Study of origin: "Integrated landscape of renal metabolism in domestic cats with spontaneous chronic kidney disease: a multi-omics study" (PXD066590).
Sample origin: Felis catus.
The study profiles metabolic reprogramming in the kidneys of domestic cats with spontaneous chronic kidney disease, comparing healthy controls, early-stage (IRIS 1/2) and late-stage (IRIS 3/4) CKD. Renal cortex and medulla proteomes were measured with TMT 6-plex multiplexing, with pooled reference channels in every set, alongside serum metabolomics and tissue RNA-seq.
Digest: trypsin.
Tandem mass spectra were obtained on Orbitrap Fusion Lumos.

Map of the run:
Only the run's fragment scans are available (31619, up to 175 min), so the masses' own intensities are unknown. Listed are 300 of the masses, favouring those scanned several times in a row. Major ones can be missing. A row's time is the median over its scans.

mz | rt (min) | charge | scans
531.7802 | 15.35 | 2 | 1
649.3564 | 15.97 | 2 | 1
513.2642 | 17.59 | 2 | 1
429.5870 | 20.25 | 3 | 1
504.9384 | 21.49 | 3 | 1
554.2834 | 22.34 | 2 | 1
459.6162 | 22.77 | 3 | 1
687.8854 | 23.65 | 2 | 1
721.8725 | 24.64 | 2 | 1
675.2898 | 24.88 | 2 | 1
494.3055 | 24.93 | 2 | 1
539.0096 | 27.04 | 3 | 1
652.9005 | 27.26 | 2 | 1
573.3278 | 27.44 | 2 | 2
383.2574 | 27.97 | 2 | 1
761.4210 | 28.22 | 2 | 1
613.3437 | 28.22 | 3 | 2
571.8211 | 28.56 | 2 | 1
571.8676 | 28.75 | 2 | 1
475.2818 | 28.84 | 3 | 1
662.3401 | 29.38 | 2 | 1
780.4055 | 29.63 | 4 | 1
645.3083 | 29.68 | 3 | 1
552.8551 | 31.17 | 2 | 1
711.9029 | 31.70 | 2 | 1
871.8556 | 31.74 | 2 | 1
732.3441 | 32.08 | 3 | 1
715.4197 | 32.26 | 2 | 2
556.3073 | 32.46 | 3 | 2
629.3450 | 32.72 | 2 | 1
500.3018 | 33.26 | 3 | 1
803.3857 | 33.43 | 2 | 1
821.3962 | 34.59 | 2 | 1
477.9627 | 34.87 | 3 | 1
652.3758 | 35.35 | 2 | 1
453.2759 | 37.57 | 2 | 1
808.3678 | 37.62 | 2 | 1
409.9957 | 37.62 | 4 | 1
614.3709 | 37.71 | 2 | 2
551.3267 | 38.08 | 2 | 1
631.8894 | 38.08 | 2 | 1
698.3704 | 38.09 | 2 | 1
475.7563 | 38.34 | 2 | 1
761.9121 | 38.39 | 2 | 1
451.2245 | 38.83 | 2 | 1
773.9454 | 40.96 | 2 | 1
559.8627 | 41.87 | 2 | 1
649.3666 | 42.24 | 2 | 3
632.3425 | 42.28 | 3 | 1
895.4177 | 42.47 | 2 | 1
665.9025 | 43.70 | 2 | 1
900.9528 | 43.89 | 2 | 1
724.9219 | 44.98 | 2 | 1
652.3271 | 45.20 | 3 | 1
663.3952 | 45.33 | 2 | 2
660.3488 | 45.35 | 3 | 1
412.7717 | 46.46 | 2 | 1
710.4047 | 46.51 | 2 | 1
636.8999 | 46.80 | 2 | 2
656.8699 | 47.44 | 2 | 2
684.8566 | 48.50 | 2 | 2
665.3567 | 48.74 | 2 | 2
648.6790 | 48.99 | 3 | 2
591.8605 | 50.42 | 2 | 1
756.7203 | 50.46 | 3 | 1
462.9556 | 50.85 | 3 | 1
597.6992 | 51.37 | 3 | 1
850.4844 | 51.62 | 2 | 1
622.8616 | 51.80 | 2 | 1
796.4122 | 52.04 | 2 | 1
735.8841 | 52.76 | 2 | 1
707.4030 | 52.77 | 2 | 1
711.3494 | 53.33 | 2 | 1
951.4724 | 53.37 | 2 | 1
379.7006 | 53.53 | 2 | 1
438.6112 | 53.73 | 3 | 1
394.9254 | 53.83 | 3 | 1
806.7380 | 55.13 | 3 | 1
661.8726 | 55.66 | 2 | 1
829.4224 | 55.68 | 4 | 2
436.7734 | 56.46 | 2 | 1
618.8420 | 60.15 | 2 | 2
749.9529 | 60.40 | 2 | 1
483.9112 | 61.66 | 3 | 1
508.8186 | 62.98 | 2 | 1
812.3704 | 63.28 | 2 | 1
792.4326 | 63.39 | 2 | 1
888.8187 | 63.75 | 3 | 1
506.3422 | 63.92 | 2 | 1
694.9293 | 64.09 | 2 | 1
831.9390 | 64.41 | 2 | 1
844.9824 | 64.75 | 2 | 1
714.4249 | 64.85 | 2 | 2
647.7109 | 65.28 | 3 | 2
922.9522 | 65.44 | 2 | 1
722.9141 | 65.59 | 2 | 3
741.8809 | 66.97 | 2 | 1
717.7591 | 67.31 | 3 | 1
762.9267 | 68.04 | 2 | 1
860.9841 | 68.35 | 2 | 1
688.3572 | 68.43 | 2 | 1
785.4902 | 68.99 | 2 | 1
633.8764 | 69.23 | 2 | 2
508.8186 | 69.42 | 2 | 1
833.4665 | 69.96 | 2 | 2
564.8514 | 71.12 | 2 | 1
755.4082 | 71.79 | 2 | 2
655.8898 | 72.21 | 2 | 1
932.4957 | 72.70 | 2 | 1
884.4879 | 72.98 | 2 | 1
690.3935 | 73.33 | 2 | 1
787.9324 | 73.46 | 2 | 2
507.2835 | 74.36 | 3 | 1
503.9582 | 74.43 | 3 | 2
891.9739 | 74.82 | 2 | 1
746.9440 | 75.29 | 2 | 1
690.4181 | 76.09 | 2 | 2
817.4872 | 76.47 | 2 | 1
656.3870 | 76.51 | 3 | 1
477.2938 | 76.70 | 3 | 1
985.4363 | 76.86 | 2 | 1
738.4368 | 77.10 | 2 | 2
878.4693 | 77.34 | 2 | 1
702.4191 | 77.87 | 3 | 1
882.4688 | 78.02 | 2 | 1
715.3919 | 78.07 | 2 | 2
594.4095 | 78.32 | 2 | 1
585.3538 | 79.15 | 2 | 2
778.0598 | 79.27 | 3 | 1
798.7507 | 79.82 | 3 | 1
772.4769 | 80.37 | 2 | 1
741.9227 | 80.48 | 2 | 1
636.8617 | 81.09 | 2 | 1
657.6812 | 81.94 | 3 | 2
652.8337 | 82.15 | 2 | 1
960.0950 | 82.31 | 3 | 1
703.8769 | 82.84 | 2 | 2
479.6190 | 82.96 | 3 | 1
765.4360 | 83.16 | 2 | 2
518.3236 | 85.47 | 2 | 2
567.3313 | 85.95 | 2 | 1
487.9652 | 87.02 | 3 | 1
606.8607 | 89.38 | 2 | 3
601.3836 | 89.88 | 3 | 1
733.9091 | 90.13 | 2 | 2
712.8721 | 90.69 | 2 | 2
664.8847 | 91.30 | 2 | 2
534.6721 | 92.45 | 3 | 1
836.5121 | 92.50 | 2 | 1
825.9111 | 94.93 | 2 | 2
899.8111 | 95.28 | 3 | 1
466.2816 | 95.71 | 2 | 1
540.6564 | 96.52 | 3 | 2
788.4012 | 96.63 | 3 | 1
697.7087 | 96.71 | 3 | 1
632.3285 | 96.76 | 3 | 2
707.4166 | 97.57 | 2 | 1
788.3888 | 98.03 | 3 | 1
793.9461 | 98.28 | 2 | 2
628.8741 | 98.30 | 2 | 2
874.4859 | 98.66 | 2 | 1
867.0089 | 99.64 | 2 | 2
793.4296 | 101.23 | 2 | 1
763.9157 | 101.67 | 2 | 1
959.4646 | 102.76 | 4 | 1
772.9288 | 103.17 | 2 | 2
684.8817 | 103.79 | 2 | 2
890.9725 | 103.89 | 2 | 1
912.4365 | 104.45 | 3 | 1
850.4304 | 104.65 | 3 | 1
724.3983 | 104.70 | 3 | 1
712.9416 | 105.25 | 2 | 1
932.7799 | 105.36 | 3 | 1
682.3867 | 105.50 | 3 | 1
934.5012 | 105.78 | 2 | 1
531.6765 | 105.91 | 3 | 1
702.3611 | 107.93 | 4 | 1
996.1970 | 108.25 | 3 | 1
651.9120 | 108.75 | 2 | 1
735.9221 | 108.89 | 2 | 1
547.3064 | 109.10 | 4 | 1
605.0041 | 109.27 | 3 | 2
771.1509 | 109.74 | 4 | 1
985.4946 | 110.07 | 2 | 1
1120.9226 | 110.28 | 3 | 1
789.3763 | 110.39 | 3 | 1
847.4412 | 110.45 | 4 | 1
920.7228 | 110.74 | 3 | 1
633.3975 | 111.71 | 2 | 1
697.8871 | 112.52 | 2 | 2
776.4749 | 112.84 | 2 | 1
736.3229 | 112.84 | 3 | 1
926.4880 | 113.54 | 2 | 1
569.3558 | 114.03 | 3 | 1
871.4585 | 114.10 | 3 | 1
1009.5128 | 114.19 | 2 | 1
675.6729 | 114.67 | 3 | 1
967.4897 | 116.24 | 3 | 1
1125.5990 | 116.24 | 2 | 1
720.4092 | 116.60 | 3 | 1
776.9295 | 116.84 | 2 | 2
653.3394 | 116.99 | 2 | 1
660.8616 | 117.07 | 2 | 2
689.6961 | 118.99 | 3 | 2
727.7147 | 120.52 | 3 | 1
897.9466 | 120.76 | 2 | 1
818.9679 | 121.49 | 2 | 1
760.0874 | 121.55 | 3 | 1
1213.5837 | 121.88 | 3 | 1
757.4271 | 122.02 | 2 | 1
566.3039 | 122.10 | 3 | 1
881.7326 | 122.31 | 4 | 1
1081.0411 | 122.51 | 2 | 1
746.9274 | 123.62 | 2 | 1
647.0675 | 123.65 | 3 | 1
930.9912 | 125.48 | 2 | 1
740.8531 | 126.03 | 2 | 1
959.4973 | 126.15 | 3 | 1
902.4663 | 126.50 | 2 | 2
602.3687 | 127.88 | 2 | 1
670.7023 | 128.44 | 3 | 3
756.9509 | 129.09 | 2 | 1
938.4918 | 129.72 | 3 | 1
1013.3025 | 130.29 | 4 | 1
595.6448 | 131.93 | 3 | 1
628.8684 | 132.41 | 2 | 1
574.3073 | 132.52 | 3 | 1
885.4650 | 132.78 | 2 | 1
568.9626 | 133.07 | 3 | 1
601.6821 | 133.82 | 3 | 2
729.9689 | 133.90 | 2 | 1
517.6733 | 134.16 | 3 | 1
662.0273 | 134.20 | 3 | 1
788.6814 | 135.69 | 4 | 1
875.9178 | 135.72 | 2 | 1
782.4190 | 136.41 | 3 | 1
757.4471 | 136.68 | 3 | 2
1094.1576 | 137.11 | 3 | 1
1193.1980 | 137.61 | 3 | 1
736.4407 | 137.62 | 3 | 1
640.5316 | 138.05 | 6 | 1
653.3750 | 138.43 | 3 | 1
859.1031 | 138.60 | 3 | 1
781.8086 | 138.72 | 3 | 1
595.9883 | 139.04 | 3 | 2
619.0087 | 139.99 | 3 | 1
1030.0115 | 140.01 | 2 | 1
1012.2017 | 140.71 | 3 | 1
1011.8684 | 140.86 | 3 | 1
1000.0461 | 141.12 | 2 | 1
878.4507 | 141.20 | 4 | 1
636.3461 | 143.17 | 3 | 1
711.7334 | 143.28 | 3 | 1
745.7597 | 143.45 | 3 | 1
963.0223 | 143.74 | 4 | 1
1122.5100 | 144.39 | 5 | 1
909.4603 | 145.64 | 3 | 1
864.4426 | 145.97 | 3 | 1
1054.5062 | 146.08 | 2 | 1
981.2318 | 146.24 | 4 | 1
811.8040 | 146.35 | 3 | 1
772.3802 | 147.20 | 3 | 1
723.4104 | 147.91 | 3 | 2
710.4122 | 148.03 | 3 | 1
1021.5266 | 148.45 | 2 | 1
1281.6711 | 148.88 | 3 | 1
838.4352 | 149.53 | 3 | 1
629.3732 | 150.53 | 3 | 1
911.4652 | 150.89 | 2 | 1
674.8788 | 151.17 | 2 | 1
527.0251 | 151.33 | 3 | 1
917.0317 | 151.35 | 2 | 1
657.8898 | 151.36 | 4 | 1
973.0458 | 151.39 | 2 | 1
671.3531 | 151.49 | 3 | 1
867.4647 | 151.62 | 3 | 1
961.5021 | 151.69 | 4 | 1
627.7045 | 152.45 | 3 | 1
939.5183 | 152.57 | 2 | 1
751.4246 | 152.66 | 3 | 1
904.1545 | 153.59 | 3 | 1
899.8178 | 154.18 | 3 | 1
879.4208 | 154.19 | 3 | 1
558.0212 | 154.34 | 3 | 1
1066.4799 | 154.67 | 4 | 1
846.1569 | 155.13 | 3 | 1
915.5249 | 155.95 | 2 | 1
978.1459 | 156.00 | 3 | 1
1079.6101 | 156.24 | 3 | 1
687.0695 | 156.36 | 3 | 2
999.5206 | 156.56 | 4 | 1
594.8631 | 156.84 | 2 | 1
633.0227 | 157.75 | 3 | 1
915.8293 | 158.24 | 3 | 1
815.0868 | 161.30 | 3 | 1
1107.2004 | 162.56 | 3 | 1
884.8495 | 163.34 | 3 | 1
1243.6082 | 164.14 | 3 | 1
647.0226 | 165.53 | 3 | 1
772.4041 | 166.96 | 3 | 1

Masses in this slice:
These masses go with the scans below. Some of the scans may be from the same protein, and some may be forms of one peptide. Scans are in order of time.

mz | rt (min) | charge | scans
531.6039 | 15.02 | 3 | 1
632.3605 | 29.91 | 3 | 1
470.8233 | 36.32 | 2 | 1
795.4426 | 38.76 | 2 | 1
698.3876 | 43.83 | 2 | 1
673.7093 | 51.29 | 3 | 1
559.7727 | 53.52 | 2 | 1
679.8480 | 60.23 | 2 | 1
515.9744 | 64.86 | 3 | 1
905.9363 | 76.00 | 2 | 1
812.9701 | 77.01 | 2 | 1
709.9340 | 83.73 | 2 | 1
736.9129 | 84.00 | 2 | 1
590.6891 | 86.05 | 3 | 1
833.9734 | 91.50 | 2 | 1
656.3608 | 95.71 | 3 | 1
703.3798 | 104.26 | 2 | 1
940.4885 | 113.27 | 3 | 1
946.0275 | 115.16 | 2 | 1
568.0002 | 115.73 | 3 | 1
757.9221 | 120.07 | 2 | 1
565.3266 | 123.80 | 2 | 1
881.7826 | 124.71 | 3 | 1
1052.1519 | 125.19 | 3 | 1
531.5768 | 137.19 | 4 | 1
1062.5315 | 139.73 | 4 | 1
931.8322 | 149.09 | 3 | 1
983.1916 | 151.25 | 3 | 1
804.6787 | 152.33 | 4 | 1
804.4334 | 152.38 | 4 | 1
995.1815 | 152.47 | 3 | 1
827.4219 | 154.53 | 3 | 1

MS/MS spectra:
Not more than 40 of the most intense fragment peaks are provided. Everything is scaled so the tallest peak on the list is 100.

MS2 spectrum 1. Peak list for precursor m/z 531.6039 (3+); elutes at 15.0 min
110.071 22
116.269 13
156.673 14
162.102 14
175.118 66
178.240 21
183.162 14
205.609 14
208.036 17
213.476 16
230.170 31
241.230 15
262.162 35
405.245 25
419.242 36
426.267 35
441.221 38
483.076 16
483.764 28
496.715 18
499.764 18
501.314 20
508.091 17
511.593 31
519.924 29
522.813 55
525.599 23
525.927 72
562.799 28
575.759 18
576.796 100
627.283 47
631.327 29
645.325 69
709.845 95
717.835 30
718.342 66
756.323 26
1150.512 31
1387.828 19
Call: (tmt)-GRPPAEEGEHER
Assignment confidence: confident
Source protein: Solute carrier family 35 member F6 (SLC35F6, A0ABI7XHJ1)
Fragment matches: 175.118 y1; 441.221 y3; 627.283 y5; 756.323 y6; 1150.512 y10; 575.759 y10++; 419.242 b6++; 483.764 b7++; 576.796 b9++; 645.325 b10++; 709.845 b11++; 426.267 b2-NH3; 262.162 b3-NH3++; 525.599 precursor-H2O+++; 525.927 precursor-NH3+++; 110.071 immonium H; 230.170 tag ion

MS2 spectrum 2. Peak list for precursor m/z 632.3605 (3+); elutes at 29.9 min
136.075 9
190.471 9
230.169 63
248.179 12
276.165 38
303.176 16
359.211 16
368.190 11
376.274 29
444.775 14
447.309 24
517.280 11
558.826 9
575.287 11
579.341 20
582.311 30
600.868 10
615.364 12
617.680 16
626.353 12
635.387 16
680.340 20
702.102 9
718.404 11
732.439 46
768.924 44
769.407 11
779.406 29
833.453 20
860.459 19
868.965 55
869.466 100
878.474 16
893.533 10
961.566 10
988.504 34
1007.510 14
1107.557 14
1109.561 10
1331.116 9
Call: (tmt)-ETGYVVERPSTAK(tmt)
Assignment confidence: confident
Source protein: BCL2 associated transcription factor 1 (BCLAF1, A0ABI7WVM8)
Fragment matches: 376.274 y1; 447.309 y2; 635.387 y4; 732.439 y5; 444.775 y6++; 558.826 y8++; 718.404 y11++; 768.924 y12++; 359.211 b1; 517.280 b3; 680.340 b4; 779.406 b5; 878.474 b6; 1007.510 b7; 582.311 b8++; 860.459 b6-H2O; 626.353 precursor-H2O+++; 136.075 immonium Y; 230.169 tag ion

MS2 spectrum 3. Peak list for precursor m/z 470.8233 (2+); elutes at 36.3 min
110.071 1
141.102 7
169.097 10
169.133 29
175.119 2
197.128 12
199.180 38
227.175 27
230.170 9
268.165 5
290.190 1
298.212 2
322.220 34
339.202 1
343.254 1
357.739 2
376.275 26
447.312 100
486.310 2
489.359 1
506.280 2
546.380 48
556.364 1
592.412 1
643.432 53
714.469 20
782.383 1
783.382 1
Call: LIAPVAK(tmt)
Assignment confidence: confident
Source protein: L-lactate dehydrogenase (LDHB, A0ABI7YQD8)
Fragment matches: 376.275 y1; 447.312 y2; 546.380 y3; 643.432 y4; 322.220 y4++; 714.469 y5; 357.739 y5++; 227.175 b2; 298.212 b3; 199.180 a2; 141.102 internal AP-CO; 169.097 internal AP; 169.133 internal PV-CO; 197.128 internal PV; 268.165 internal APV; 339.202 internal APVA; 230.170 tag ion

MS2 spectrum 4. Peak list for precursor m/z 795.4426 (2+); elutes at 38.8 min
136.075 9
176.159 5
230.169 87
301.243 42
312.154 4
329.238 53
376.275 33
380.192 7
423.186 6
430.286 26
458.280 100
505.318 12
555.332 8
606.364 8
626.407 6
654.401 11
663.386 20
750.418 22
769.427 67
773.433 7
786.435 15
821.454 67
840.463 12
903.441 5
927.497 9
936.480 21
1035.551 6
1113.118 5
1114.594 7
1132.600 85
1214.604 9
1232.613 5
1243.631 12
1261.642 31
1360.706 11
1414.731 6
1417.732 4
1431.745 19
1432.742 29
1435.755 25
Call: (tmt)-VEPVDASGTEK(tmt)
Assignment confidence: confident
Source protein: Aldehyde dehydrogenase domain-containing protein (ALDH9A1, A0ABI7W1M2)
Fragment matches: 376.275 y1; 505.318 y2; 606.364 y3; 663.386 y4; 750.418 y5; 821.454 y6; 936.480 y7; 1035.551 y8; 1132.600 y9; 1261.642 y10; 329.238 b1; 458.280 b2; 555.332 b3; 654.401 b4; 769.427 b5; 840.463 b6; 927.497 b7; 1214.604 b10; 1114.594 y9-H2O; 1243.631 y10-H2O; 301.243 a1; 430.286 a2; 626.407 a4; 786.435 precursor-H2O++; 312.154 internal PVD; 230.169 tag ion

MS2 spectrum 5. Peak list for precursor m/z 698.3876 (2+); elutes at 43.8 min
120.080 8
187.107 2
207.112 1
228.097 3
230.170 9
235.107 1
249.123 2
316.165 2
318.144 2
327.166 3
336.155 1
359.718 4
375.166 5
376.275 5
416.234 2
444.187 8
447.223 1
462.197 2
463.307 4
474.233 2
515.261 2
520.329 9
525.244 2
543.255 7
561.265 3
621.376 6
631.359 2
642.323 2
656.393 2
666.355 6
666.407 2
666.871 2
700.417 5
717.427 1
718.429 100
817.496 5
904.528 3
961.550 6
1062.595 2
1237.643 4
Call: VSFTGSVPTGSK(tmt)
Assignment confidence: confident
Source protein: Aldehyde dehydrogenase domain-containing protein (ALDH9A1, A0ABI7W1M2)
Fragment matches: 376.275 y1; 463.307 y2; 520.329 y3; 621.376 y4; 718.429 y5; 817.496 y6; 904.528 y7; 961.550 y8; 1062.595 y9; 187.107 b2; 700.417 y5-H2O; 316.165 b3-H2O; 474.233 b5-H2O; 561.265 b6-H2O; 207.112 internal SF-CO; 235.107 internal SF; 249.123 internal FT; 318.144 internal SFT-H2O; 336.155 internal SFT; 120.080 immonium F; 230.170 tag ion

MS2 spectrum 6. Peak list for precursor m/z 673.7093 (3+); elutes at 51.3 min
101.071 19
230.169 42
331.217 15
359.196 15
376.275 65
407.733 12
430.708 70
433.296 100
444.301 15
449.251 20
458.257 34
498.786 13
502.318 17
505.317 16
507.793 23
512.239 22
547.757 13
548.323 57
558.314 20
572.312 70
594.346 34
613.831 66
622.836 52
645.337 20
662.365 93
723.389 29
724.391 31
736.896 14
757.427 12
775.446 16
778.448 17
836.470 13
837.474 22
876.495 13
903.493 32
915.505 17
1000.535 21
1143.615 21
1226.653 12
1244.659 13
Call: (tmt)-RDEIATVETINN(deam)GK(tmt)
Assignment confidence: confident
Source protein: Aldehyde dehydrogenase domain-containing protein (ALDH9A1, A0ABI7W1M2)
Fragment matches: 376.275 y1; 433.296 y2; 548.323 y3; 662.365 y4; 775.446 y5; 876.495 y6; 407.733 b5++; 915.505 b6; 458.257 b6++; 507.793 b7++; 1143.615 b8; 572.312 b8++; 1244.659 b9; 622.836 b9++; 645.337 y4-NH3; 449.251 b6-H2O++; 498.786 b7-H2O++; 1226.653 b9-H2O; 613.831 b9-H2O++; 230.169 tag ion

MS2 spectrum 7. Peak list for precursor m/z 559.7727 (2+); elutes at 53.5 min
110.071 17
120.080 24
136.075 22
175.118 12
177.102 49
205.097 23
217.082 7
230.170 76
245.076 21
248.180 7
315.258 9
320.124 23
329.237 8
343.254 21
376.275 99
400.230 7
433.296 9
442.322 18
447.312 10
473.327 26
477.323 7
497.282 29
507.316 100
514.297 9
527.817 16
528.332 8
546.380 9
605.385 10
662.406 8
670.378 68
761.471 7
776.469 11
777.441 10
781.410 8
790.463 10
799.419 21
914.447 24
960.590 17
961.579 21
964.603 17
Call: GFDEYMK(tmt)
Assignment confidence: confident
Source protein: Fatty acid binding protein 5 (A0ABI7W789)
Fragment matches: 376.275 y1; 507.316 y2; 670.378 y3; 799.419 y4; 914.447 y5; 205.097 b2; 320.124 b3; 781.410 y4-H2O; 177.102 a2; 217.082 internal DE-CO; 245.076 internal DE; 120.080 immonium F; 136.075 immonium Y; 230.170 tag ion

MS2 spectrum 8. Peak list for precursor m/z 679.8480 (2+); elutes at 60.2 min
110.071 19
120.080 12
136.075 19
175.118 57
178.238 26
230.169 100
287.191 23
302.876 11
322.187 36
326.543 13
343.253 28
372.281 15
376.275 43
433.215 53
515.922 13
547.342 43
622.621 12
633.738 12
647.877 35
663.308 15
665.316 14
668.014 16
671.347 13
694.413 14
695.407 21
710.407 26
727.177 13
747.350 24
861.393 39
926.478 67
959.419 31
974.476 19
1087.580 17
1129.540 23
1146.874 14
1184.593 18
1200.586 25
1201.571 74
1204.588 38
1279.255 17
Call: (tmt)-GLFYTDSNGR
Assignment confidence: confident
Source protein: Lysosomal alpha-mannosidase (MAN2B1, O46432)
Fragment matches: 175.118 y1; 433.215 y4; 959.419 y8; 287.191 b1; 547.342 b3; 710.407 b4; 926.478 b6; 372.281 a2; 120.080 immonium F; 136.075 immonium Y; 230.169 tag ion

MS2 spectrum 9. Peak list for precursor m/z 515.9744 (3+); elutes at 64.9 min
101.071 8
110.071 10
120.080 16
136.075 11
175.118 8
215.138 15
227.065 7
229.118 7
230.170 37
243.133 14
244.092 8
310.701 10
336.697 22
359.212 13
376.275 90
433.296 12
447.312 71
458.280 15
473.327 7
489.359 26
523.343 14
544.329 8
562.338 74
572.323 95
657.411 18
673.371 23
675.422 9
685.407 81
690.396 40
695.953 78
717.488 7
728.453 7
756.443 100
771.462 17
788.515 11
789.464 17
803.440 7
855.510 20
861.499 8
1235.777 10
Call: (tmt)-EVNLAVQDAK(tmt) selected as M+1
Assignment confidence: confident
Source protein: Aldehyde dehydrogenase domain-containing protein (ALDH9A1, A0ABI7W1M2)
Fragment matches: 376.275 y1; 447.312 y2; 562.338 y3; 690.396 y4; 789.464 y5; 359.212 b1; 458.280 b2; 572.323 b3; 685.407 b4; 756.443 b5; 855.510 b6; 544.329 y3-H2O; 673.371 y4-NH3; 336.697 y4-H2O++; 657.411 a4; 728.453 a5; 244.092 internal QD; 101.071 immonium Q; 230.170 tag ion

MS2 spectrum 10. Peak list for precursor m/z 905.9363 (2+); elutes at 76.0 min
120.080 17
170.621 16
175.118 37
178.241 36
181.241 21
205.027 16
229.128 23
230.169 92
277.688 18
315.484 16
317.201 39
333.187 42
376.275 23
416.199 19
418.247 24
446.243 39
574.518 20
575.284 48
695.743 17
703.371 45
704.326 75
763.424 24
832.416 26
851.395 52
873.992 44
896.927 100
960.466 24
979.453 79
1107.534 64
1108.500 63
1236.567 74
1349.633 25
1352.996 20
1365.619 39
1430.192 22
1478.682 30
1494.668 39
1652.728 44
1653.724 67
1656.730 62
Call: (tmt)-SEEEFQEQLESAR
Assignment confidence: confident
Source protein: Methylcrotonoyl-CoA carboxylase 1 (MCCC1, A0ABI7YYC7)
Fragment matches: 175.118 y1; 333.187 y3; 703.371 y6; 832.416 y7; 960.466 y8; 1107.534 y9; 1365.619 y11; 1494.668 y12; 317.201 b1; 446.243 b2; 575.284 b3; 704.326 b4; 851.395 b5; 979.453 b6; 1108.500 b7; 1236.567 b8; 1349.633 b9; 1478.682 b10; 229.128 y2-NH3; 418.247 a2; 896.927 precursor-H2O++; 120.080 immonium F; 230.169 tag ion

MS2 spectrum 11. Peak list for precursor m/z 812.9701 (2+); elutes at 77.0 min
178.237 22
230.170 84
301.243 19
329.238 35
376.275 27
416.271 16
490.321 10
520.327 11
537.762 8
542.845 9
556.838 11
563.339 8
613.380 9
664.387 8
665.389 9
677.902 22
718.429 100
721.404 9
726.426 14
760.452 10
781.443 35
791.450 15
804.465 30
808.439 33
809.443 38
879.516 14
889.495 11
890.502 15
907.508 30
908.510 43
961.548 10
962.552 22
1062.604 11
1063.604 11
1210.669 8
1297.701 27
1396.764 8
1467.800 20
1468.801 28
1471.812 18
Compared with scan 5, the neutral mass is about 229.16 Da heavier. The peaks in common include scan 5's y1, y3, y5, y8 and y9. Shifted by that mass: scan 5's b2 to 416.271.
Call: (tmt)-VSFTGSVPTGSK(tmt)
Assignment confidence: confident
Source protein: Aldehyde dehydrogenase domain-containing protein (ALDH9A1, A0ABI7W1M2)
Fragment matches: 376.275 y1; 520.327 y3; 718.429 y5; 961.548 y8; 1062.604 y9; 329.238 b1; 416.271 b2; 563.339 b3; 664.387 b4; 721.404 b5; 808.439 b6; 907.508 b7; 889.495 b7-H2O; 301.243 a1; 879.516 a7; 230.170 tag ion; 1063.604 y9 isotope

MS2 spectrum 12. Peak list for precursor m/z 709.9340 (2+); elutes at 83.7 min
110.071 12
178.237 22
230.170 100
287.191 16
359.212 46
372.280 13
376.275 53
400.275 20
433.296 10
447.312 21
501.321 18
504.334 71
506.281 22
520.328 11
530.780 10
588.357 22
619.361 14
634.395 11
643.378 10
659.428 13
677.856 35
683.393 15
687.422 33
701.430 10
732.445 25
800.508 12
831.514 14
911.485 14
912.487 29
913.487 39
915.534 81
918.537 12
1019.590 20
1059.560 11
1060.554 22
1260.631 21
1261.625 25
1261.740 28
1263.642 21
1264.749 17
Call: (tmt)-GLTSVIN(deam)QK(tmt)
Assignment confidence: confident
Source protein: L-lactate dehydrogenase (LDHB, A0ABI7YQD8)
Fragment matches: 376.275 y1; 504.334 y2; 619.361 y3; 732.445 y4; 831.514 y5; 918.537 y6; 1019.590 y7; 287.191 b1; 400.275 b2; 501.321 b3; 588.357 b4; 687.422 b5; 800.508 b6; 915.534 b7; 372.280 a2; 659.428 a5; 230.170 tag ion

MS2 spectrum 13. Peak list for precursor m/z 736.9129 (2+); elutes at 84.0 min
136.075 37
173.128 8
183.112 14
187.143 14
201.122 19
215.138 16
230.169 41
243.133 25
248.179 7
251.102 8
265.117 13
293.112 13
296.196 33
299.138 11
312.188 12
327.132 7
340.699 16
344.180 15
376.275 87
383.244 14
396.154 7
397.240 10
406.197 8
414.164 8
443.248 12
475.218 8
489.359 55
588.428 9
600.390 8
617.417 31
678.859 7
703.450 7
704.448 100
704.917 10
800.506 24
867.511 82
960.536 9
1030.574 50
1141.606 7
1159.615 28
Call: VTIEYYSQLK(tmt)
Assignment confidence: confident
Source protein: Aldehyde dehydrogenase domain-containing protein (ALDH9A1, A0ABI7W1M2)
Fragment matches: 376.275 y1; 489.359 y2; 617.417 y3; 704.448 y4; 867.511 y5; 1030.574 y6; 1159.615 y7; 201.122 b2; 443.248 b4; 600.390 y3-NH3; 1141.606 y7-H2O; 678.859 y9-NH3++; 183.112 b2-H2O; 296.196 b3-H2O; 173.128 a2; 187.143 internal TI-CO; 215.138 internal TI; 243.133 internal IE; 251.102 internal YS; 265.117 internal EY-CO; 293.112 internal EY; 299.138 internal YY-CO; 327.132 internal YY; 344.180 internal TIE; 396.154 internal YYS-H2O; 406.197 internal IEY; 414.164 internal YYS; 136.075 immonium Y; 230.169 tag ion

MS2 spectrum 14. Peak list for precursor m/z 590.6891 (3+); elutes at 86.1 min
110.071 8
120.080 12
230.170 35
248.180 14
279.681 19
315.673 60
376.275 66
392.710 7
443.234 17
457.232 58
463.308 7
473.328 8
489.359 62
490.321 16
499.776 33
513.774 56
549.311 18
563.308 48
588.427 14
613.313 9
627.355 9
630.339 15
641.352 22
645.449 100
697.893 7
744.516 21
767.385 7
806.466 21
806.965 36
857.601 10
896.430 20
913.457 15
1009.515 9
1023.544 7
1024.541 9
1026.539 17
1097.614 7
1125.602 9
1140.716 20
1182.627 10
Call: (tmt)-ERDPGELVGVLK(tmt)
Assignment confidence: fairly confident
Source protein: Cadherin domain-containing protein (CDHR2, A0ABI7ZII5)
Fragment matches: 376.275 y1; 489.359 y2; 588.427 y3; 645.449 y4; 744.516 y5; 857.601 y6; 1140.716 y9; 630.339 b3; 315.673 b3++; 392.710 b5++; 913.457 b6; 457.232 b6++; 1026.539 b7; 513.774 b7++; 1125.602 b8; 563.308 b8++; 1182.627 b9; 641.352 b10++; 697.893 b11++; 613.313 b3-NH3; 767.385 b5-NH3; 896.430 b6-NH3; 1009.515 b7-NH3; 1097.614 a8; 230.170 tag ion

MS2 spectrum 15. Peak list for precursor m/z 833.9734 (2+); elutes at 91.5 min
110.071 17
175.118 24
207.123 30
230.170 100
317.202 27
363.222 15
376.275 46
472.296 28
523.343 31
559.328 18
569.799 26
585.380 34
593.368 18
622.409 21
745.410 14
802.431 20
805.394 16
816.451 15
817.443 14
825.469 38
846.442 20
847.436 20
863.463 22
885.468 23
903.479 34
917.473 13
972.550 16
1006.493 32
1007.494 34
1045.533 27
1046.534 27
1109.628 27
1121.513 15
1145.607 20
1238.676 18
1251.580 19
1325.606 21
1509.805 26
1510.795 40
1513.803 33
Call: (tmt)-SLEGTEAQVFK(tmt)
Assignment confidence: confident
Source protein: FLII actin remodeling protein (FLII, A0ABI8AFV7)
Fragment matches: 376.275 y1; 523.343 y2; 622.409 y3; 317.202 b1; 559.328 b3; 846.442 b6; 917.473 b7; 1045.533 b8; 825.469 precursor-NH3++; 230.170 tag ion; 1046.534 b8 isotope

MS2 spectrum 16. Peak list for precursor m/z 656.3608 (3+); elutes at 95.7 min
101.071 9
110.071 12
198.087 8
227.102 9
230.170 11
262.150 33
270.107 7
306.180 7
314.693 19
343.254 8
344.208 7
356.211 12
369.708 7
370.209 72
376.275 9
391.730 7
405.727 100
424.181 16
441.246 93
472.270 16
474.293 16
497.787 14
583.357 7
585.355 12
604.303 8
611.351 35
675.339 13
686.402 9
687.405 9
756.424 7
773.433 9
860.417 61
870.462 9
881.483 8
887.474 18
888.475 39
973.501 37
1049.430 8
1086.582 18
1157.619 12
Call: (tmt)-LMHQAALLGQAVQDSR
Assignment confidence: leaning
Other possibilities: (tmt)-LMHQAALLGQALNDSR (doubtful)
The fragments do not clearly separate these candidates.
Source protein: Thioredoxin reductase 1, cytoplasmic (TXNRD1, A0ABI7XWG7), if the peptide is right
Fragment matches for the leading candidate: 262.150 y2; 604.303 y5; 675.339 y6; 860.417 y8; 973.501 y9; 1086.582 y10; 1157.619 y11; 343.254 b1; 474.293 b2; 611.351 b3; 306.180 b3++; 370.209 b4++; 405.727 b5++; 881.483 b6; 441.246 b6++; 497.787 b7++; 583.357 a3; 101.071 immonium Q; 110.071 immonium H; 230.170 tag ion

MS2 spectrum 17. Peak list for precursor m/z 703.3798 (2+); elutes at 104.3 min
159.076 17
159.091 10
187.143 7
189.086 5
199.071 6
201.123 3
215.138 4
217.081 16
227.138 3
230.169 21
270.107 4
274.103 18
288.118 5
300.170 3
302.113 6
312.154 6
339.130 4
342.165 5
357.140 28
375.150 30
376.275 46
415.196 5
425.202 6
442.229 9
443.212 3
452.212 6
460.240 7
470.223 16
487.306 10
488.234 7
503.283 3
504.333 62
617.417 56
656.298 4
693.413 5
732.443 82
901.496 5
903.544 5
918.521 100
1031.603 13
Call: SADTLWDIQK(tmt)
Assignment confidence: confident
Source protein: L-lactate dehydrogenase (LDHB, A0ABI7YQD8)
Fragment matches: 376.275 y1; 504.333 y2; 617.417 y3; 732.443 y4; 918.521 y5; 1031.603 y6; 159.076 b2; 274.103 b3; 375.150 b4; 488.234 b5; 487.306 y2-NH3; 901.496 y5-NH3; 357.140 b4-H2O; 470.223 b5-H2O; 656.298 b6-H2O; 460.240 a5; 187.143 internal TL-CO; 189.086 internal DT-CO; 199.071 internal DT-H2O; 215.138 internal TL; 217.081 internal DT; 270.107 internal ADT-H2O; 288.118 internal ADT; 300.170 internal LW; 302.113 internal WD; 415.196 internal LWD; 159.091 immonium W; 230.169 tag ion

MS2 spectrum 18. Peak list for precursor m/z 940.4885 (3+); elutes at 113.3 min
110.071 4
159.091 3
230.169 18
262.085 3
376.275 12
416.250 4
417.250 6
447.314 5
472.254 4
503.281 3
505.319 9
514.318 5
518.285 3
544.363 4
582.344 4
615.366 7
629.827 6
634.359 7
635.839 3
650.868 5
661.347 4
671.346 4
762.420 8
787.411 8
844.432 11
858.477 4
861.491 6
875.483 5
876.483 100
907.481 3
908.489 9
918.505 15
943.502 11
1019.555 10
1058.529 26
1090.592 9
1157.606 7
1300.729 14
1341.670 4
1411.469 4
Call: (tmt)-NVATGDGVDVTTC(cam)PLATGVQEEK(tmt)
Assignment confidence: confident
Source protein: Cystatin E/M (CST6, A0ABI8AIL8)
Fragment matches: 376.275 y1; 505.319 y2; 634.359 y3; 762.420 y4; 861.491 y5; 918.505 y6; 1019.555 y7; 1090.592 y8; 1300.729 y10; 650.868 y10++; 514.318 b3; 615.366 b4; 787.411 b6; 844.432 b7; 943.502 b8; 1058.529 b9; 1157.606 b10; 1341.670 b12-H2O; 262.085 internal TC(cam); 230.169 tag ion

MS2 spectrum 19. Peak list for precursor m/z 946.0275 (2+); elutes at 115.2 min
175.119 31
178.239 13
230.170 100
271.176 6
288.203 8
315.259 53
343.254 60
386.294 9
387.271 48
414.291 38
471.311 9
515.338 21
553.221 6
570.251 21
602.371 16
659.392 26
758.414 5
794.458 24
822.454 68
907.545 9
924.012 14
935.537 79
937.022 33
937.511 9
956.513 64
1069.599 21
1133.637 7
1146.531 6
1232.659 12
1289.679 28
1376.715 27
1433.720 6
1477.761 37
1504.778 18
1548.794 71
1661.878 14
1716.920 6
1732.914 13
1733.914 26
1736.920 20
Call: (tmt)-IATSGYLPTQQDVLR
Assignment confidence: confident
Source protein: Guanine nucleotide-binding protein subunit alpha (GNA11, A0ABI8ARB3)
Fragment matches: 175.119 y1; 288.203 y2; 387.271 y3; 758.414 y6; 956.513 y8; 1069.599 y9; 1232.659 y10; 1289.679 y11; 1376.715 y12; 1477.761 y13; 1548.794 y14; 343.254 b1; 414.291 b2; 515.338 b3; 602.371 b4; 659.392 b5; 822.454 b6; 935.537 b7; 1133.637 b9; 1504.778 b12; 1716.920 b14; 271.176 y2-NH3; 315.259 a1; 386.294 a2; 794.458 a6; 907.545 a7; 937.022 precursor-H2O++; 937.511 precursor-NH3++; 570.251 internal PTQQD; 230.170 tag ion

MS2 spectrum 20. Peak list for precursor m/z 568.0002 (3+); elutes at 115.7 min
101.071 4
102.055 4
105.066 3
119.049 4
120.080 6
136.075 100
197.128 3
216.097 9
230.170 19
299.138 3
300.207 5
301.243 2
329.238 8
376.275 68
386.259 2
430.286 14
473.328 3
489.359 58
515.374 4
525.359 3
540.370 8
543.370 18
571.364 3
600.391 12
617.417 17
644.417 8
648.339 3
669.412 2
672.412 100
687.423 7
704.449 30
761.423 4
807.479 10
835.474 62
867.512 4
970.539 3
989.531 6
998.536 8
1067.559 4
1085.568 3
Relative to scan 13, this peptide measures about 229.17 Da heavier. The peaks in common include scan 13's y1, y2, y3, y4 and y5. Shifted by that mass: scan 13's b2 to 430.286, b4 to 672.412.
Call: (tmt)-VTIEYYSQLK(tmt)
Assignment confidence: confident
Source protein: Aldehyde dehydrogenase domain-containing protein (ALDH9A1, A0ABI7W1M2)
Fragment matches: 376.275 y1; 489.359 y2; 617.417 y3; 704.449 y4; 867.512 y5; 329.238 b1; 430.286 b2; 543.370 b3; 672.412 b4; 835.474 b5; 998.536 b6; 1085.568 b7; 600.391 y3-NH3; 687.423 y4-NH3; 525.359 b3-H2O; 1067.559 b7-H2O; 301.243 a1; 515.374 a3; 644.417 a4; 807.479 a5; 970.539 a6; 216.097 internal SQ; 101.071 immonium Q; 102.055 immonium E; 136.075 immonium Y; 230.170 tag ion

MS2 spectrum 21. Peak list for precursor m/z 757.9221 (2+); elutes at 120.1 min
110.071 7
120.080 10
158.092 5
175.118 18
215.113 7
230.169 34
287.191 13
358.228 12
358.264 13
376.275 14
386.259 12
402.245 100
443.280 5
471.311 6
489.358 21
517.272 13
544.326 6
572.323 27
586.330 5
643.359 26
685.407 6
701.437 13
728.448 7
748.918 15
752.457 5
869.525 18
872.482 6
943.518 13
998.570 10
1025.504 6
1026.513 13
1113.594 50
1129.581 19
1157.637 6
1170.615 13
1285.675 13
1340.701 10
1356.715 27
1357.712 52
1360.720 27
Call: (tmt)-GVGEALLEDGLGR
Assignment confidence: confident
Source protein: Lysosomal alpha-mannosidase (MAN2B1, O46432)
Fragment matches: 175.118 y1; 402.245 y4; 517.272 y5; 872.482 y8; 943.518 y9; 1129.581 y11; 287.191 b1; 386.259 b2; 443.280 b3; 572.323 b4; 643.359 b5; 869.525 b7; 998.570 b8; 1113.594 b9; 1170.615 b10; 158.092 y1-NH3; 215.113 y2-NH3; 358.264 a2; 544.326 a4; 748.918 precursor-H2O++; 230.169 tag ion

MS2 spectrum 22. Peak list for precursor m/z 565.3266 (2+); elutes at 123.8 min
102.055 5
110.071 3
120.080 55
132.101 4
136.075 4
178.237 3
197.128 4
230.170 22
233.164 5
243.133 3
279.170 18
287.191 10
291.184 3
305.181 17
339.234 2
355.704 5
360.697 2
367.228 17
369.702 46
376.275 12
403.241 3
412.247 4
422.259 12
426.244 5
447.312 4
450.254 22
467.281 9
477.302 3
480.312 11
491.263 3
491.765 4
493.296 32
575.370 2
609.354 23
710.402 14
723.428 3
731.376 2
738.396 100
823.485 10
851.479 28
Call: (tmt)-HLEEIFL
Assignment confidence: confident
Source protein: Solute carrier family 7 member 13 (LOC101096635, A0ABI7XTZ2)
Fragment matches: 132.101 y1; 279.170 y2; 367.228 b1; 480.312 b2; 609.354 b3; 738.396 b4; 369.702 b4++; 851.479 b5; 426.244 b5++; 360.697 b4-H2O++; 339.234 a1; 710.402 a4; 823.485 a5; 243.133 internal LE; 102.055 immonium E; 110.071 immonium H; 120.080 immonium F; 230.170 tag ion

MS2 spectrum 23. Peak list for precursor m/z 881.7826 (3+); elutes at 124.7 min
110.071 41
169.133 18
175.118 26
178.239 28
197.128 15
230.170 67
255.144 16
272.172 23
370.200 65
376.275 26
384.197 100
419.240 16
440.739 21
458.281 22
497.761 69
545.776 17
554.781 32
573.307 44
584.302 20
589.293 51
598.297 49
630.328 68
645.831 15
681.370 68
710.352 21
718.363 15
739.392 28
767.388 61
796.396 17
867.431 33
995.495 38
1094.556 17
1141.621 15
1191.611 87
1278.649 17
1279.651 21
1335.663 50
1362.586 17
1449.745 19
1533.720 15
Call: (tmt)-LDDGHLNNSLGSPVQADVYFPR
Assignment confidence: confident
Source protein: Galectin (A0ABI7ZK00)
Fragment matches: 175.118 y1; 272.172 y2; 419.240 y3; 681.370 y5; 796.396 y6; 867.431 y7; 995.495 y8; 1094.556 y9; 1191.611 y10; 1278.649 y11; 1335.663 y12; 458.281 b2; 573.307 b3; 630.328 b4; 767.388 b5; 384.197 b5++; 440.739 b6++; 497.761 b7++; 554.781 b8++; 598.297 b9++; 255.144 y2-NH3; 545.776 b8-H2O++; 589.293 b9-H2O++; 645.831 b10-H2O++; 739.392 a5; 169.133 internal PV-CO; 197.128 internal PV; 110.071 immonium H; 230.170 tag ion; 1279.651 y11 isotope

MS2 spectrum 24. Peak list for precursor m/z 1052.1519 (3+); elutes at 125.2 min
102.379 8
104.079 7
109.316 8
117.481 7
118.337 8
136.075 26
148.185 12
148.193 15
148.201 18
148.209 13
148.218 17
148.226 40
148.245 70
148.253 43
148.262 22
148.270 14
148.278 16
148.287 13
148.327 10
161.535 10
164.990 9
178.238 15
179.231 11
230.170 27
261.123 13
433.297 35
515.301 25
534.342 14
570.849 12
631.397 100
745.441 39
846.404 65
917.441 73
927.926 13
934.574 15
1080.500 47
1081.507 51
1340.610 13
Call: (tmt)-GIDSEDAYPYVGQDESC(cam)MYNPTGK(tmt)
Assignment confidence: fairly confident
Source protein: Cathepsin K (CTSK, A0ABI7ZXH3)
Fragment matches: 433.297 y2; 534.342 y3; 631.397 y4; 745.441 y5; 515.301 b3; 846.404 b6; 917.441 b7; 1080.500 b8; 1340.610 b10; 261.123 internal YP; 136.075 immonium Y; 230.170 tag ion; 1081.507 b8 isotope

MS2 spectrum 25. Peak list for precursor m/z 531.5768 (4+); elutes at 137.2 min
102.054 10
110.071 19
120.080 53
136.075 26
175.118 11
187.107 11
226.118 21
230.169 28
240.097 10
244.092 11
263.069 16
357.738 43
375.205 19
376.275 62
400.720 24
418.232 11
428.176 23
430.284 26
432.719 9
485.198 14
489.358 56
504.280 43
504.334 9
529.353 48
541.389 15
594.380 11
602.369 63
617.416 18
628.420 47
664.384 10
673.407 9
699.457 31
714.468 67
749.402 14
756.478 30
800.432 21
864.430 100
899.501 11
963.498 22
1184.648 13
Call: (tmt)-VTVVAGPSQDIIPQLK(tmt)
Assignment confidence: confident
Source protein: Catechol O-methyltransferase (COMT, A0ABI7ZH93)
Fragment matches: 376.275 y1; 489.358 y2; 617.416 y3; 714.468 y4; 357.738 y4++; 430.284 b2; 529.353 b3; 628.420 b4; 699.457 b5; 756.478 b6; 226.118 internal AGP; 428.176 internal PSQD; 230.169 tag ion

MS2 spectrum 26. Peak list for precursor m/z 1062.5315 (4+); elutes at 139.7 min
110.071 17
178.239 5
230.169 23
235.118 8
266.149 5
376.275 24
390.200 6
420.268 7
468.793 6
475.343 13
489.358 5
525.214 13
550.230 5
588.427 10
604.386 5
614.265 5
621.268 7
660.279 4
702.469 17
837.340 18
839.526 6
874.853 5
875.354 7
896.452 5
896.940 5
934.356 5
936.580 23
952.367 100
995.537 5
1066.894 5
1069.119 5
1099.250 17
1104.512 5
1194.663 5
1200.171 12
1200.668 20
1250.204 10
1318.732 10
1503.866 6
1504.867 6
Call: unassigned

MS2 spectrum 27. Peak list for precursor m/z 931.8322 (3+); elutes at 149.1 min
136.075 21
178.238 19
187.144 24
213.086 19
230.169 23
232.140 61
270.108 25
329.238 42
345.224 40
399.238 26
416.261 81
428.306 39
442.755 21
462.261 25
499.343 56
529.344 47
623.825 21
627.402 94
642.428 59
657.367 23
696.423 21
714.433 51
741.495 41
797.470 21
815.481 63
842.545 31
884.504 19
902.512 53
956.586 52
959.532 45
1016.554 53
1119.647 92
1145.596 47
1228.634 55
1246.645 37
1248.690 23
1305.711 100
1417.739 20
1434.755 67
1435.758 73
Call: (tmt)-VVAQSTSGGETIEGEYNTVLLAIGR
Assignment confidence: confident
Source protein: Thioredoxin reductase 1, cytoplasmic (TXNRD1, A0ABI7XWG7)
Fragment matches: 232.140 y2; 345.224 y3; 416.261 y4; 529.344 y5; 642.428 y6; 741.495 y7; 842.545 y8; 956.586 y9; 1119.647 y10; 1248.690 y11; 1305.711 y12; 1434.755 y13; 329.238 b1; 428.306 b2; 499.343 b3; 627.402 b4; 714.433 b5; 815.481 b6; 902.512 b7; 959.532 b8; 1016.554 b9; 1145.596 b10; 1246.645 b11; 399.238 y4-NH3; 1417.739 y13-NH3; 696.423 b5-H2O; 797.470 b6-H2O; 884.504 b7-H2O; 1228.634 b11-H2O; 136.075 immonium Y; 230.169 tag ion; 1435.758 y13 isotope

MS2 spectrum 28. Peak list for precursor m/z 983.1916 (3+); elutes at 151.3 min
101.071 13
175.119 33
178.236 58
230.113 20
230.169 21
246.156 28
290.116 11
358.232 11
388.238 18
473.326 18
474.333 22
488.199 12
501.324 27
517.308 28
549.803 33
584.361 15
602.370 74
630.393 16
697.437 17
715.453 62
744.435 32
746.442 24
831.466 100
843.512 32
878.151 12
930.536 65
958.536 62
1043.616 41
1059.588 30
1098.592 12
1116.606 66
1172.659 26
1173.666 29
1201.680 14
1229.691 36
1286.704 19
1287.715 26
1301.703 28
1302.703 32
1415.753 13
Call: (tmt)-GTITIQDTGIGMTQEELVSNLGTIAR
Assignment confidence: confident
Source protein: Histidine kinase/HSP90-like ATPase domain-containing protein (TRAP1, A0ABI7WSF0)
Fragment matches: 175.119 y1; 246.156 y2; 517.308 y5; 630.393 y6; 744.435 y7; 831.466 y8; 930.536 y9; 1043.616 y10; 1172.659 y11; 1301.703 y12; 388.238 b2; 501.324 b3; 602.370 b4; 715.453 b5; 843.512 b6; 958.536 b7; 1059.588 b8; 1116.606 b9; 1229.691 b10; 1286.704 b11; 584.361 b4-H2O; 697.437 b5-H2O; 1098.592 b9-H2O; 473.326 a3; 230.113 internal TQ; 290.116 internal GMT; 488.199 internal TQEE; 101.071 immonium Q; 230.169 tag ion; 1173.666 y11 isotope; 1287.715 b11 isotope; 1302.703 y12 isotope

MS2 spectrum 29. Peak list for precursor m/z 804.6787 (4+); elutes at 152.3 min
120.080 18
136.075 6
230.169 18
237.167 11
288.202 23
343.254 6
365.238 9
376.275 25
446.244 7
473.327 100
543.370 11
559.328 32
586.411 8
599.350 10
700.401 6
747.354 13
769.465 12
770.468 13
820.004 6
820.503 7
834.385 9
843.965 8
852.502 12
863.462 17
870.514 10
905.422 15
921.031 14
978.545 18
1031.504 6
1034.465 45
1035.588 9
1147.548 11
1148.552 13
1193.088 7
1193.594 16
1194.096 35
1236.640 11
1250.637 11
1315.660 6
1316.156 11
Call: (tmt)-IC(cam)EDSAEILDSDVLDRPLN(deam)IMIPK(tmt)
Assignment confidence: leaning
Source protein: Importin N-terminal domain-containing protein (TNPO1, A0ABI7YDY2), if the peptide is right
Fragment matches: 376.275 y1; 473.327 y2; 237.167 y2++; 586.411 y3; 921.031 y14++; 978.545 y15++; 343.254 b1; 747.354 b4; 834.385 b5; 905.422 b6; 1034.465 b7; 1147.548 b8; 1193.594 b19++; 230.169 tag ion; 1148.552 b8 isotope; 1194.096 b19++ isotope

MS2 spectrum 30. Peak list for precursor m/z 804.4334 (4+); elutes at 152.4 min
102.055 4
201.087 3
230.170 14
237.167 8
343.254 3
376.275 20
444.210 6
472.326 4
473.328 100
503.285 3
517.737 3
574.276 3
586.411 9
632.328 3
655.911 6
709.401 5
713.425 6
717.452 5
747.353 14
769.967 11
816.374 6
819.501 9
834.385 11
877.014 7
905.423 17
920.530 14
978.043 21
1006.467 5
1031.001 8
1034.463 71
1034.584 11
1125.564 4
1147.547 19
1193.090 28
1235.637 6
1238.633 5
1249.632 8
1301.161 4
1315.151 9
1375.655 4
Call: (tmt)-IC(cam)EDSAEILDSDVLDRPLNIMIPK(tmt)
Assignment confidence: confident
Source protein: Importin N-terminal domain-containing protein (TNPO1, A0ABI7YDY2)
Fragment matches: 376.275 y1; 473.328 y2; 237.167 y2++; 586.411 y3; 717.452 y4; 655.911 y9++; 713.425 y10++; 769.967 y11++; 819.501 y12++; 877.014 y13++; 920.530 y14++; 978.043 y15++; 1034.584 y16++; 343.254 b1; 503.285 b2; 632.328 b3; 747.353 b4; 834.385 b5; 905.423 b6; 1034.463 b7; 1147.547 b8; 1375.655 b10; 1031.001 b16++; 1193.090 b19++; 1249.632 b20++; 1315.151 b21++; 816.374 b5-H2O; 1006.467 a7; 201.087 internal AE; 102.055 immonium E; 230.170 tag ion

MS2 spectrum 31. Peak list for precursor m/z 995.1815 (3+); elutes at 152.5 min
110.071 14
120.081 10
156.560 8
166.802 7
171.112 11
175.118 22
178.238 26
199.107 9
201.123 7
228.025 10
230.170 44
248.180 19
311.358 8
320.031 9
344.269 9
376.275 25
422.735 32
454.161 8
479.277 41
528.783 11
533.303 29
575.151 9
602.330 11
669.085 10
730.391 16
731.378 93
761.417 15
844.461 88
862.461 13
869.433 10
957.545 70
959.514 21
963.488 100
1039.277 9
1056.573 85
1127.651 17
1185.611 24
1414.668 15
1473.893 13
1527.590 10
Call: (tmt)-EATAEILVAVEDVNDEPPTLDSASLR
Assignment confidence: confident
Source protein: Cadherin domain-containing protein (CDHR2, A0ABI7ZII5)
Fragment matches: 175.118 y1; 533.303 y5; 761.417 y7; 862.461 y8; 959.514 y9; 1056.573 y10; 528.783 y10++; 1185.611 y11; 1414.668 y13; 602.330 b4; 731.378 b5; 844.461 b6; 957.545 b7; 1127.651 b9; 422.735 y8-H2O++; 171.112 internal VA; 199.107 internal PT; 201.123 internal SL; 230.170 tag ion

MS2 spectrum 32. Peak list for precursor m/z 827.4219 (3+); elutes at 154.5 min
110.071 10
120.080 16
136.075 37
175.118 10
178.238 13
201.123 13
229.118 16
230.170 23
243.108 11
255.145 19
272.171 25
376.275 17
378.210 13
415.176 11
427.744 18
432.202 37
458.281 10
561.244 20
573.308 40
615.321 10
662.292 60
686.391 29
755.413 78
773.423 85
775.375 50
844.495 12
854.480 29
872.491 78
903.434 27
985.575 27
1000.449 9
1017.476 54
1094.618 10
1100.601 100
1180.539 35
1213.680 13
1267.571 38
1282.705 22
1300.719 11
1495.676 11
Call: (tmt)-LDDLSVLDLSYNQLTEC(cam)PR
Assignment confidence: confident
Source protein: FLII actin remodeling protein (FLII, A0ABI8AFV7)
Fragment matches: 175.118 y1; 272.171 y2; 432.202 y3; 561.244 y4; 662.292 y5; 775.375 y6; 903.434 y7; 1017.476 y8; 1180.539 y9; 1267.571 y10; 1495.676 y12; 458.281 b2; 573.308 b3; 686.391 b4; 773.423 b5; 872.491 b6; 985.575 b7; 1100.601 b8; 1213.680 b9; 1300.719 b10; 255.145 y2-NH3; 415.176 y3-NH3; 1000.449 y8-NH3; 755.413 b5-H2O; 854.480 b6-H2O; 1282.705 b10-H2O; 844.495 a6; 201.123 internal LS; 229.118 internal DL; 243.108 internal NQ; 136.075 immonium Y; 230.170 tag ion

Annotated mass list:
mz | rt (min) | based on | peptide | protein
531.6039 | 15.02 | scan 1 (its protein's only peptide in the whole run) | (tmt)-GRPPAEEGEHER | SLC35F6 (rests on one peptide)
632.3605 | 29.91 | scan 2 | (tmt)-ETGYVVERPSTAK(tmt) | BCLAF1
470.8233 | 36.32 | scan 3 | LIAPVAK(tmt) | LDHB
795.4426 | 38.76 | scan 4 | (tmt)-VEPVDASGTEK(tmt) | ALDH9A1
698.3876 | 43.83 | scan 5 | VSFTGSVPTGSK(tmt) | ALDH9A1
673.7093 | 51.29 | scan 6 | (tmt)-RDEIATVETINN(deam)GK(tmt) | ALDH9A1
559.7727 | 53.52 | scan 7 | GFDEYMK(tmt) | Fatty acid binding protein 5 (A0ABI7W789)
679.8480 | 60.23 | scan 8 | (tmt)-GLFYTDSNGR | MAN2B1
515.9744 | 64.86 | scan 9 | (tmt)-EVNLAVQDAK(tmt) selected as M+1 | ALDH9A1
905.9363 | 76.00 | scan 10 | (tmt)-SEEEFQEQLESAR | MCCC1
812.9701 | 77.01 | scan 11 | (tmt)-VSFTGSVPTGSK(tmt) | ALDH9A1
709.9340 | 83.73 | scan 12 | (tmt)-GLTSVIN(deam)QK(tmt) | LDHB
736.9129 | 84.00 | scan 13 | VTIEYYSQLK(tmt) | ALDH9A1
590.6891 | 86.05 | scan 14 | (tmt)-ERDPGELVGVLK(tmt) | CDHR2
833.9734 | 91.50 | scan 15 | (tmt)-SLEGTEAQVFK(tmt) | FLII
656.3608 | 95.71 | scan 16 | (tmt)-LMHQAALLGQAVQDSR (uncertain) | TXNRD1, if the peptide is right
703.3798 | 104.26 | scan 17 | SADTLWDIQK(tmt) | LDHB
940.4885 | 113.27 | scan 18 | (tmt)-NVATGDGVDVTTC(cam)PLATGVQEEK(tmt) | CST6
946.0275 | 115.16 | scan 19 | (tmt)-IATSGYLPTQQDVLR | GNA11
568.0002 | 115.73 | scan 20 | (tmt)-VTIEYYSQLK(tmt) | ALDH9A1
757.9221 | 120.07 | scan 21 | (tmt)-GVGEALLEDGLGR | MAN2B1
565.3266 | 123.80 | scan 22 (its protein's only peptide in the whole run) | (tmt)-HLEEIFL | Solute carrier family 7 member 13 (A0ABI7XTZ2) (rests on one peptide)
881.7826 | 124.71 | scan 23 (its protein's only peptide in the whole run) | (tmt)-LDDGHLNNSLGSPVQADVYFPR | Galectin (A0ABI7ZK00) (rests on one peptide)
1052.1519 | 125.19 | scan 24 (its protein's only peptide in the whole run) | (tmt)-GIDSEDAYPYVGQDESC(cam)MYNPTGK(tmt) | CTSK (rests on one peptide)
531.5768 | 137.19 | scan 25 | (tmt)-VTVVAGPSQDIIPQLK(tmt) | COMT
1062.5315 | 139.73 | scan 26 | no label | -
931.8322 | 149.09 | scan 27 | (tmt)-VVAQSTSGGETIEGEYNTVLLAIGR | TXNRD1
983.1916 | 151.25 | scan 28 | (tmt)-GTITIQDTGIGMTQEELVSNLGTIAR | TRAP1
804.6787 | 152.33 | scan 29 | (tmt)-IC(cam)EDSAEILDSDVLDRPLN(deam)IMIPK(tmt) (uncertain) | TNPO1, if the peptide is right
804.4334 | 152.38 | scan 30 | (tmt)-IC(cam)EDSAEILDSDVLDRPLNIMIPK(tmt) | TNPO1
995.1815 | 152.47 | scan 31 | (tmt)-EATAEILVAVEDVNDEPPTLDSASLR | CDHR2
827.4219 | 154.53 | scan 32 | (tmt)-LDDLSVLDLSYNQLTEC(cam)PR | FLII

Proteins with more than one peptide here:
- Scans 3, 12 and 17: 3 peptides of L-lactate dehydrogenase (LDHB, A0ABI7YQD8). These scans cover residues 25-31, 317-325 and 337-346 of its 351 residues.
- Scans 4, 5, 6, 9, 11, 13 and 20: 5 peptides of Aldehyde dehydrogenase domain-containing protein (ALDH9A1, A0ABI7W1M2). These scans cover residues 44-54, 74-83, 112-125, 252-263 and 496-505 of its 518 residues.
- Scans 8 and 21: 2 peptides of Lysosomal alpha-mannosidase (MAN2B1, O46432). These scans cover residues 739-748 and 822-834 of its 1007 residues.
- Scans 14 and 31: 2 peptides of Cadherin domain-containing protein (CDHR2, A0ABI7ZII5). These scans cover residues 735-746 and 818-843 of its 1337 residues.
- Scans 15 and 32: 2 peptides of FLII actin remodeling protein (FLII, A0ABI8AFV7). These scans cover residues 79-97 and 797-807 of its 1276 residues.